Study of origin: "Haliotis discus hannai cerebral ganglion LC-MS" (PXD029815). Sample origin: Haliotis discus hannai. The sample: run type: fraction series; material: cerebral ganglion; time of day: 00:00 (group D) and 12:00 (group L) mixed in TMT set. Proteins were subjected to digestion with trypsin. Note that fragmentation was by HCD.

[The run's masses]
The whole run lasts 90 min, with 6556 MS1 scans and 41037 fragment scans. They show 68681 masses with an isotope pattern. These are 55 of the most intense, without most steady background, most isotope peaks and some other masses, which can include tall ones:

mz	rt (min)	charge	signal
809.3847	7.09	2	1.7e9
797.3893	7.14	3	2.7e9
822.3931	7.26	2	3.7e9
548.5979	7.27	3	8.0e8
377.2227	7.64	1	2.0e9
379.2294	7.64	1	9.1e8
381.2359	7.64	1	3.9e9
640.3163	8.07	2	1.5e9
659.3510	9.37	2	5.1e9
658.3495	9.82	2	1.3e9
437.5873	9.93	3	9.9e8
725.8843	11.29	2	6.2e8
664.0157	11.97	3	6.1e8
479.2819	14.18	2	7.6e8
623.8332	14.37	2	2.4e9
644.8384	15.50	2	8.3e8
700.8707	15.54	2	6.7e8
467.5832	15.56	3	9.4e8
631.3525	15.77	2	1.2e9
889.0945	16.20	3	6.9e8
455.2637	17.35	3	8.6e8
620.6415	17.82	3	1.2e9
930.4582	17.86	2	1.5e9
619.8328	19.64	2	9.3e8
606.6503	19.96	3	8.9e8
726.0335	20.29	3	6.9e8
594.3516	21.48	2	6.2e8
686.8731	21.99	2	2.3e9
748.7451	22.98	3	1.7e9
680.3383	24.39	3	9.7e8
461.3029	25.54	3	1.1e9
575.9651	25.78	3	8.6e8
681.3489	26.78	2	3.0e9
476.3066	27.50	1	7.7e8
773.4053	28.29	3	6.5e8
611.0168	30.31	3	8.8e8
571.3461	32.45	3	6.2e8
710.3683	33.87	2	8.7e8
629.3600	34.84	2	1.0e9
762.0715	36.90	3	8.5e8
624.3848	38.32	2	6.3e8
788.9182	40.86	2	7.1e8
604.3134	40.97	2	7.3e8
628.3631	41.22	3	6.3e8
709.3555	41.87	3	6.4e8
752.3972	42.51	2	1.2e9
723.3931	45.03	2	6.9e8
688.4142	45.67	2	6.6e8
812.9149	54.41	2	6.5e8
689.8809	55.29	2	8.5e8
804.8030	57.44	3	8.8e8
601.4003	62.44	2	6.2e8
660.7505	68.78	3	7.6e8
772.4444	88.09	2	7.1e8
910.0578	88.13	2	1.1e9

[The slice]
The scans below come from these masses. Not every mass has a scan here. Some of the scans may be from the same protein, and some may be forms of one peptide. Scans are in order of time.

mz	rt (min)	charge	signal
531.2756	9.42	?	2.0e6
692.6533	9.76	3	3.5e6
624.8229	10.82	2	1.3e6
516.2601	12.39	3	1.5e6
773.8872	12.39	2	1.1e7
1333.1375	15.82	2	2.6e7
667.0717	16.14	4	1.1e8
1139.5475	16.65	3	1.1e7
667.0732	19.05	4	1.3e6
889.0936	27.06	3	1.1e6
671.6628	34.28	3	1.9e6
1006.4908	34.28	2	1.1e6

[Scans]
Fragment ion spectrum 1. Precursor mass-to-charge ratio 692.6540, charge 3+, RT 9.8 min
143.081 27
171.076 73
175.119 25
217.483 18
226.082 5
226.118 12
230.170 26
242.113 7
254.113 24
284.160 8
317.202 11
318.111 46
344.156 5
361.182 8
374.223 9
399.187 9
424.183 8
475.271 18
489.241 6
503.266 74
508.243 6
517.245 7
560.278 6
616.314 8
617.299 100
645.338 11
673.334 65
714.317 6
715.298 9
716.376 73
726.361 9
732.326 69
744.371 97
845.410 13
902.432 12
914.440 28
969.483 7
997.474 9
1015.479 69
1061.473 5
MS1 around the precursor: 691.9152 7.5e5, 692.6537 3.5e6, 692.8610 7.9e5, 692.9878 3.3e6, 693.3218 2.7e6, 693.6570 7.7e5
ID: (+229.16)-SGEP(+15.99)GAP(+15.99)GM(+15.99)P(+15.99)GLDGAQGER (prob. 75%)
From: Type I collagen (A0A3G1ZIU1, Haliotis discus), if the peptide is right
Ion assignments:
- y6, 617.299
- b6, 744.371
- b3, 503.266
- P(+15.99)G internal, 171.076
- a6, 716.376
- y10, 1015.479
- y7, 732.326
- b5, 673.334
- P(+15.99)GM(+15.99) internal, 318.111
- b8, 914.440
- P(+15.99)G-CO internal, 143.081
- tag ion, 230.170
- y1, 175.119
- a3, 475.271
- y8, 845.410
- y9, 902.432
- b1, 317.202
- a5, 645.338
- y7-NH3, 715.298
- y10-H2O, 997.474
- P(+15.99)GLD internal, 399.187
- b6-H2O, 726.361
- b2, 374.223
- b4, 616.314
- y3, 361.182
- P(+15.99)GL internal, 284.160
- P(+15.99)GA internal, 242.113
- y7-H2O, 714.317
- y5, 560.278
- y10^2+, 508.243
- y4, 489.241
- y3-NH3, 344.156
- b9, 1061.473

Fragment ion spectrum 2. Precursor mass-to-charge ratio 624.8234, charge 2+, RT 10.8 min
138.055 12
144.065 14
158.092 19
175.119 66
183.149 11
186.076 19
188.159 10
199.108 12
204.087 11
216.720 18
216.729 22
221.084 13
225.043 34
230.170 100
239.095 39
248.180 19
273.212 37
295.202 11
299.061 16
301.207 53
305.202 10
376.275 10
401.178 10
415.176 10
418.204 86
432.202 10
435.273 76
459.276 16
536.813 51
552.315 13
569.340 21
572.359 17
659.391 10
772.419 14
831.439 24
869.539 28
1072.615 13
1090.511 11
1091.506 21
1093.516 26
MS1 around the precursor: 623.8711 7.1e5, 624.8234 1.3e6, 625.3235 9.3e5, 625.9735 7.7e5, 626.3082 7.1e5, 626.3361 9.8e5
ID: (+229.16)-ATGLSGDGGER (prob. 99%)
From: Type I collagen (A0A3G1ZIU1, Haliotis discus)
Ion assignments:
- tag ion, 230.170
- y4, 418.204
- y1, 175.119
- b1, 301.207
- a1, 273.212
- b7, 831.439
- y1-NH3, 158.092
- b4, 572.359
- b3, 459.276
- b5, 659.391
- y4-NH3, 401.178

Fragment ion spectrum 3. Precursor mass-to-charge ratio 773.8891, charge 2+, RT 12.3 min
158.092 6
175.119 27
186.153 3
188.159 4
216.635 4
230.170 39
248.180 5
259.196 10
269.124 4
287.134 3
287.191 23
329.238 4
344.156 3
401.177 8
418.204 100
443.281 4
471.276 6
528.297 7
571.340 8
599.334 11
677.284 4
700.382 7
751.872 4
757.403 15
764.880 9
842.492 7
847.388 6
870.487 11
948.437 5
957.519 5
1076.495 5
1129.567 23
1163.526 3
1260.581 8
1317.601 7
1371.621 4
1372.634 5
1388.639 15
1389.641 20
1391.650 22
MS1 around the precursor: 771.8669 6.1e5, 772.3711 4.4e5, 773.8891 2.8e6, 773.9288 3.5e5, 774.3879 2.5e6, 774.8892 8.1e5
Against scan 2, the neutral mass is about 298.13 Da heavier. The peaks in common include that scan's y1 and y4. Shifted by that mass: that scan's b1 to 599.334 (b5 here), b3 to 757.403 (b7 here), b4 to 870.487 (b8 here), b5 to 957.519 (b9 here), b7 to 1129.567 (b11 here).
ID: (+229.16)-GPSGATGLSGDGGER (prob. 99%)
From: Type I collagen (A0A3G1ZIU1, Haliotis discus)
Ion assignments:
- y4, 418.204
- tag ion, 230.170
- y1, 175.119
- b11, 1129.567
- b1, 287.191
- b7, 757.403
- b8, 870.487
- b5, 599.334
- a1, 259.196
- prec-H2O^2+, 764.880
- y4-NH3, 401.177
- a5, 571.340
- y14, 1260.581
- b6, 700.382
- b4, 528.297
- a8, 842.492
- y1-NH3, 158.092
- b3, 471.276
- y9, 847.388
- y12, 1076.495
- y10, 948.437
- b9, 957.519
- y7, 677.284
- a3, 443.281
- y13, 1163.526
- y3-NH3, 344.156
- y2-NH3, 287.134

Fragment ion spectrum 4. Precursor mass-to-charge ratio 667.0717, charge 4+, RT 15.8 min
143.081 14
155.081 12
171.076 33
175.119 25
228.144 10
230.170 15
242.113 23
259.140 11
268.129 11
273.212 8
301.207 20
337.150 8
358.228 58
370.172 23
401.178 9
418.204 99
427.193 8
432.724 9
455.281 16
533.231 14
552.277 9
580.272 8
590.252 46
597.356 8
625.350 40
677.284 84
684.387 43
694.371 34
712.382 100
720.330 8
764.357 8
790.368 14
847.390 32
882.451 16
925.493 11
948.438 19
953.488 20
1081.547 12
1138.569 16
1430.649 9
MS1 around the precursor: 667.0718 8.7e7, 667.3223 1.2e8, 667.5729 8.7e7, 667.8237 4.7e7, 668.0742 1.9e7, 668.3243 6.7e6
Relative to scan 3, this peptide measures about 1118.49 Da heavier. The peaks in common include that scan's y1, y4, y7, y9 and y10.
ID: (+229.16)-AGPP(+15.99)GSP(+15.99)GAQGPP(+15.99)GPSGATGLSGDGGER (prob. 70%)
From: Type I collagen (A0A3G1ZIU1, Haliotis discus), if the peptide is right
Ion assignments:
- b6, 712.382
- y4, 418.204
- y7, 677.284
- b2, 358.228
- y6, 590.252
- a6, 684.387
- b5, 625.350
- b6-H2O, 694.371
- P(+15.99)G internal, 171.076
- y9, 847.390
- y1, 175.119
- P(+15.99)GAQ internal, 370.172
- P(+15.99)GA internal, 242.113
- b1, 301.207
- b9, 953.488
- y10, 948.438
- b8, 882.451
- b11, 1138.569
- b3, 455.281
- tag ion, 230.170
- P(+15.99)G-CO internal, 143.081
- y5, 533.231
- y8, 790.368
- b10, 1081.547
- GP internal, 155.081
- GPP(+15.99) internal, 268.129
- a9, 925.493
- y16, 1430.649
- y4-NH3, 401.178
- a1, 273.212
- P(+15.99)GAQG internal, 427.193
- a5, 597.356
- y17^2+, 764.357

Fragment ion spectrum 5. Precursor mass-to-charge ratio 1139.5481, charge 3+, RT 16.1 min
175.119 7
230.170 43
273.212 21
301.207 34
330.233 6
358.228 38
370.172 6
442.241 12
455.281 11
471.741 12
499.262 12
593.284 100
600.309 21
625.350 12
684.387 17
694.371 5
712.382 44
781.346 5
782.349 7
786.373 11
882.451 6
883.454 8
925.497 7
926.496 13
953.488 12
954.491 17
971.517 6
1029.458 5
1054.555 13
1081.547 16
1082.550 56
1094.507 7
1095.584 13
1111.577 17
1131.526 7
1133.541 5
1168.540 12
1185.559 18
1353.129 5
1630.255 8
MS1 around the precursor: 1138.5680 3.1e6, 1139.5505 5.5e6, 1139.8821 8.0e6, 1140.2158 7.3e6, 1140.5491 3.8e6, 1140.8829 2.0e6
ID: (+229.16)-AGPP(+15.99)GSP(+15.99)GAQGPPGPSGATGLSGDGGERGETGPP(+15.99)GR (prob. 35%)
From: Type I collagen (A0A3G1ZIU1, Haliotis discus), if the peptide is right
Ion assignments:
- y12^2+, 593.284
- b6, 712.382
- tag ion, 230.170
- b2, 358.228
- b1, 301.207
- a1, 273.212
- y6, 600.309
- y12, 1185.559
- a6, 684.387
- b10, 1081.547
- b5, 625.350
- b9, 953.488
- y26^2+, 1168.540
- y4, 442.241
- y9^2+, 471.741
- y5, 499.262
- b3, 455.281
- y8, 786.373
- y25-NH3^2+, 1131.526
- a9, 925.497
- y1, 175.119
- b8, 882.451
- a2, 330.233
- P(+15.99)GAQ internal, 370.172
- prec-H2O^3+, 1133.541
- y30^2+, 1353.129
- b6-H2O, 694.371

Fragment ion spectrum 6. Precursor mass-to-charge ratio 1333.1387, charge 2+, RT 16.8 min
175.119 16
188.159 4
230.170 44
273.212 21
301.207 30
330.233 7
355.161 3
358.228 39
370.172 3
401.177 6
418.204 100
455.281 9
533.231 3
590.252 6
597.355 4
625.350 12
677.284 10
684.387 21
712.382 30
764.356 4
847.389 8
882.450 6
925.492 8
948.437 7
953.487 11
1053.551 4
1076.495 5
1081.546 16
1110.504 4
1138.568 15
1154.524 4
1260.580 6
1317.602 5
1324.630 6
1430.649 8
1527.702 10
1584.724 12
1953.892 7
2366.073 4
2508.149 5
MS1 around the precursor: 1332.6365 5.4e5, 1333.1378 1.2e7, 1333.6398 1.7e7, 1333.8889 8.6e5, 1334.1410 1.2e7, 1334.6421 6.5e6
Against scan 3, this peptide measures about 1118.50 Da heavier. The peaks in common include that scan's y1, y4, y7, y9, y10, y12 and y14.
ID: (+229.16)-AGPP(+15.99)GSP(+15.99)GAQGPP(+15.99)GPSGATGLSGDGGER (prob. 75%)
From: Type I collagen (A0A3G1ZIU1, Haliotis discus), if the peptide is right
Ion assignments:
- y4, 418.204
- tag ion, 230.170
- b2, 358.228
- b1, 301.207
- b6, 712.382
- a1, 273.212
- a6, 684.387
- y1, 175.119
- b10, 1081.546
- b11, 1138.568
- b5, 625.350
- y18, 1584.724
- b9, 953.487
- y17, 1527.702
- y7, 677.284
- b3, 455.281
- a9, 925.492
- y9, 847.389
- y16, 1430.649
- y22, 1953.892
- a2, 330.233
- y10, 948.437
- b8, 882.450
- y14, 1260.580
- prec-NH3^2+, 1324.630
- y6, 590.252
- y4-NH3, 401.177
- y12, 1076.495
- y15, 1317.602
- a10, 1053.551
- y26^2+, 1154.524
- y17^2+, 764.356
- a5, 597.355
- y5, 533.231
- P(+15.99)GAQ internal, 370.172
- PP(+15.99)GS internal, 355.161

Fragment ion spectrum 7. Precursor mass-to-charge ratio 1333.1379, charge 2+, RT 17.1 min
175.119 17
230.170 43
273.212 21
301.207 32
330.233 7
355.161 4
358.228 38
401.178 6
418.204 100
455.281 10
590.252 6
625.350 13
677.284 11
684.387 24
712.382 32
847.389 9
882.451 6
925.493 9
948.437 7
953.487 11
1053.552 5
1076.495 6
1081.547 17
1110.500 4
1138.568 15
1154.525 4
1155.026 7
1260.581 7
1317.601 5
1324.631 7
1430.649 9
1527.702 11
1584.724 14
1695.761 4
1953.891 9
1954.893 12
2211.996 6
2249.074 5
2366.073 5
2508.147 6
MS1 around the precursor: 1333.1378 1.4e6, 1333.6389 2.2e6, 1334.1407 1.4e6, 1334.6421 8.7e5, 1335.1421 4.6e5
Relative to scan 3, the neutral mass is about 1118.50 Da heavier. The peaks in common include that scan's y1, y4, y7, y9, y10, y12 and y14.
ID: (+229.16)-AGPP(+15.99)GSP(+15.99)GAQGPP(+15.99)GPSGATGLSGDGGER (prob. 70%)
From: Type I collagen (A0A3G1ZIU1, Haliotis discus), if the peptide is right
Ion assignments:
- y4, 418.204
- tag ion, 230.170
- b2, 358.228
- b1, 301.207
- b6, 712.382
- a6, 684.387
- a1, 273.212
- b10, 1081.547
- y1, 175.119
- b11, 1138.568
- y18, 1584.724
- b5, 625.350
- y22 isotope, 1954.893
- b9, 953.487
- y7, 677.284
- y17, 1527.702
- b3, 455.281
- a9, 925.493
- y22, 1953.891
- y9, 847.389
- y16, 1430.649
- y14, 1260.581
- y10, 948.437
- a2, 330.233
- prec-NH3^2+, 1324.631
- y26^2+ isotope, 1155.026
- b8, 882.451
- y6, 590.252
- y4-NH3, 401.178
- y12, 1076.495
- y15, 1317.601
- a10, 1053.552
- PP(+15.99)GS internal, 355.161
- y26^2+, 1154.525
- y19-NH3, 1695.761

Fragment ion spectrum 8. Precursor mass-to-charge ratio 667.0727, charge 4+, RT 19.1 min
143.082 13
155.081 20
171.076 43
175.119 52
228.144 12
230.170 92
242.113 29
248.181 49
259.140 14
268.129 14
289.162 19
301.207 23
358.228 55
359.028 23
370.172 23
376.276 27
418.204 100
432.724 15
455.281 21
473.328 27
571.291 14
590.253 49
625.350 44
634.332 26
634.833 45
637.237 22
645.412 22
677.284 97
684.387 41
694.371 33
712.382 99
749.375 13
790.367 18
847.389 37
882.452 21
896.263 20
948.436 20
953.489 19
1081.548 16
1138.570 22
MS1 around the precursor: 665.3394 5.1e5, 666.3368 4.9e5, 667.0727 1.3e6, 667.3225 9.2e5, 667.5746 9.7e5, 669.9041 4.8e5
Relative to scan 3, this peptide measures about 1118.50 Da heavier. Recurring here: scan 3's y1, y4, y7, y9 and y10.
ID: (+229.16)-AGPP(+15.99)GSP(+15.99)GAQGPP(+15.99)GPSGATGLSGDGGER (prob. 65%)
From: Type I collagen (A0A3G1ZIU1, Haliotis discus), if the peptide is right
Ion assignments:
- y4, 418.204
- b6, 712.382
- y7, 677.284
- tag ion, 230.170
- b2, 358.228
- y1, 175.119
- y6, 590.253
- b5, 625.350
- P(+15.99)G internal, 171.076
- a6, 684.387
- y9, 847.389
- b6-H2O, 694.371
- P(+15.99)GA internal, 242.113
- b1, 301.207
- P(+15.99)GAQ internal, 370.172
- b11, 1138.570
- b8, 882.452
- b3, 455.281
- GP internal, 155.081
- y10, 948.436
- b9, 953.489
- y8, 790.367
- b10, 1081.548
- GPP(+15.99) internal, 268.129
- P(+15.99)G-CO internal, 143.082

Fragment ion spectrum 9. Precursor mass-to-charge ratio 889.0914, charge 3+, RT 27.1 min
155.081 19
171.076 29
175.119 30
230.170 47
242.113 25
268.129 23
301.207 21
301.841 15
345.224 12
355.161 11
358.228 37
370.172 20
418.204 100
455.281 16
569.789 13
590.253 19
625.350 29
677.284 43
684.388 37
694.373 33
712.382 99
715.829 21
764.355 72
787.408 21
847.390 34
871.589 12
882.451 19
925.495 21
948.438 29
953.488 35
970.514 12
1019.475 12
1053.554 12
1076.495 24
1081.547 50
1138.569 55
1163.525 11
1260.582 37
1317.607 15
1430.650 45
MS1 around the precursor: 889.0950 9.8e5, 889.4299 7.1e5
Against scan 3, the neutral mass is about 1118.49 Da heavier. Recurring here: that scan's y1, y4, y7, y9, y10, y12, y13 and y14.
ID: (+229.16)-AGPP(+15.99)GSP(+15.99)GAQGPP(+15.99)GPSGATGLSGDGGER (prob. 75%)
From: Type I collagen (A0A3G1ZIU1, Haliotis discus), if the peptide is right
Ion assignments:
- y4, 418.204
- b6, 712.382
- y17^2+, 764.355
- b11, 1138.569
- b10, 1081.547
- tag ion, 230.170
- y16, 1430.650
- y7, 677.284
- y14, 1260.582
- a6, 684.388
- b2, 358.228
- b9, 953.488
- y9, 847.390
- b6-H2O, 694.373
- y1, 175.119
- P(+15.99)G internal, 171.076
- y10, 948.438
- b5, 625.350
- P(+15.99)GA internal, 242.113
- y12, 1076.495
- GPP(+15.99) internal, 268.129
- a9, 925.495
- y16^2+, 715.829
- b1, 301.207
- P(+15.99)GAQ internal, 370.172
- GP internal, 155.081
- b8, 882.451
- y6, 590.253
- b3, 455.281
- y15, 1317.607
- y11, 1019.475
- a10, 1053.554
- y13, 1163.525
- PP(+15.99)GS internal, 355.161

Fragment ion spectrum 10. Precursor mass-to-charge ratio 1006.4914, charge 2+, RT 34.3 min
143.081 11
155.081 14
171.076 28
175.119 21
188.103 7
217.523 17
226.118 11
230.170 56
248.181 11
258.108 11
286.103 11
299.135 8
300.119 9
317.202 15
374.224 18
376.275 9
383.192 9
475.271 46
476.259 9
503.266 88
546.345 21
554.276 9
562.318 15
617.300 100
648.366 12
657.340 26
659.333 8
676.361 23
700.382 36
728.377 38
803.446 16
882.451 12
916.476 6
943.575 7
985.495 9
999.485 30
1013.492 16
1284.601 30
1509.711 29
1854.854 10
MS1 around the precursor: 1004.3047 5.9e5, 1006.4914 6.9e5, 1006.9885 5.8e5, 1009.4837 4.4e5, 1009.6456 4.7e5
ID: (+229.16)-SGEPGAPGMPGLDGAQGER (prob. 99%)
From: Type I collagen (A0A3G1ZIU1, Haliotis discus)
Ion assignments:
- y6, 617.300
- b3, 503.266
- tag ion, 230.170
- a3, 475.271
- b6, 728.377
- a6, 700.382
- y13, 1284.601
- y10, 999.485
- y16, 1509.711
- b5, 657.340
- y1, 175.119
- b2, 374.224
- b9, 1013.492
- b1, 317.202
- PG internal, 155.081
- b8, 882.451
- PGA internal, 226.118
- a9, 985.495
- PGLD internal, 383.192

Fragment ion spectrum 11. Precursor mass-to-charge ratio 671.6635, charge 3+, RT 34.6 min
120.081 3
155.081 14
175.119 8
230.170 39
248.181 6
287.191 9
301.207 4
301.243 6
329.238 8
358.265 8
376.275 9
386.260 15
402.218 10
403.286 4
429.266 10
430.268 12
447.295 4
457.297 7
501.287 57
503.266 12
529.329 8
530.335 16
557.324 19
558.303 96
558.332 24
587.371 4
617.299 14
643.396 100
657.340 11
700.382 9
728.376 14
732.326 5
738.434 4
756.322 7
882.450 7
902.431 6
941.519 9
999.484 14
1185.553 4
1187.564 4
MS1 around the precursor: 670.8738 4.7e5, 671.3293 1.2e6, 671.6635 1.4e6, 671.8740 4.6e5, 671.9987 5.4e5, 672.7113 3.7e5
ID: (+229.16)-SGEPGAPGMPGLDGAQGER isolated at M+1 (prob. 99%)
From: Type I collagen (A0A3G1ZIU1, Haliotis discus)
Ion assignments:
- tag ion, 230.170
- b6, 728.376
- y10, 999.484
- y6, 617.299
- b3, 503.266
- b5, 657.340
- a6, 700.382
- y1, 175.119
- b8, 882.450
- y9, 902.431
- y7, 732.326

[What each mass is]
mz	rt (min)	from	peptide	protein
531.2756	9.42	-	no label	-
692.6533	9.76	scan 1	(+229.16)-SGEP(+15.99)GAP(+15.99)GM(+15.99)P(+15.99)GLDGAQGER (uncertain)	Type I collagen (A0A3G1ZIU1), if the peptide is right
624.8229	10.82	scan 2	(+229.16)-ATGLSGDGGER	Type I collagen (A0A3G1ZIU1)
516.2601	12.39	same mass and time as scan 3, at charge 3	(+229.16)-GPSGATGLSGDGGER	Type I collagen (A0A3G1ZIU1)
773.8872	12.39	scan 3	(+229.16)-GPSGATGLSGDGGER	Type I collagen (A0A3G1ZIU1)
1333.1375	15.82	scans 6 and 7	(+229.16)-AGPP(+15.99)GSP(+15.99)GAQGPP(+15.99)GPSGATGLSGDGGER (uncertain)	Type I collagen (A0A3G1ZIU1), if the peptide is right
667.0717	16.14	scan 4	(+229.16)-AGPP(+15.99)GSP(+15.99)GAQGPP(+15.99)GPSGATGLSGDGGER (uncertain)	Type I collagen (A0A3G1ZIU1), if the peptide is right
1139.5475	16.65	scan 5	(+229.16)-AGPP(+15.99)GSP(+15.99)GAQGPPGPSGATGLSGDGGERGETGPP(+15.99)GR (only a guess)	Type I collagen (A0A3G1ZIU1), if the peptide is right
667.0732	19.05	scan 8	(+229.16)-AGPP(+15.99)GSP(+15.99)GAQGPP(+15.99)GPSGATGLSGDGGER (uncertain)	Type I collagen (A0A3G1ZIU1), if the peptide is right
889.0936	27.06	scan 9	(+229.16)-AGPP(+15.99)GSP(+15.99)GAQGPP(+15.99)GPSGATGLSGDGGER (uncertain)	Type I collagen (A0A3G1ZIU1), if the peptide is right
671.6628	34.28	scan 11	(+229.16)-SGEPGAPGMPGLDGAQGER isolated at M+1	Type I collagen (A0A3G1ZIU1)
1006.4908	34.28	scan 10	(+229.16)-SGEPGAPGMPGLDGAQGER	Type I collagen (A0A3G1ZIU1)

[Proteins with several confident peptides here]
- Scans 2, 3, 10 and 11: 3 peptides of Type I collagen (A0A3G1ZIU1, Haliotis discus). These scans cover residues 832-846 and 855-873 of its 1378 residues. Scans 1, 4, 5, 6, 7, 8 and 9 may belong here too.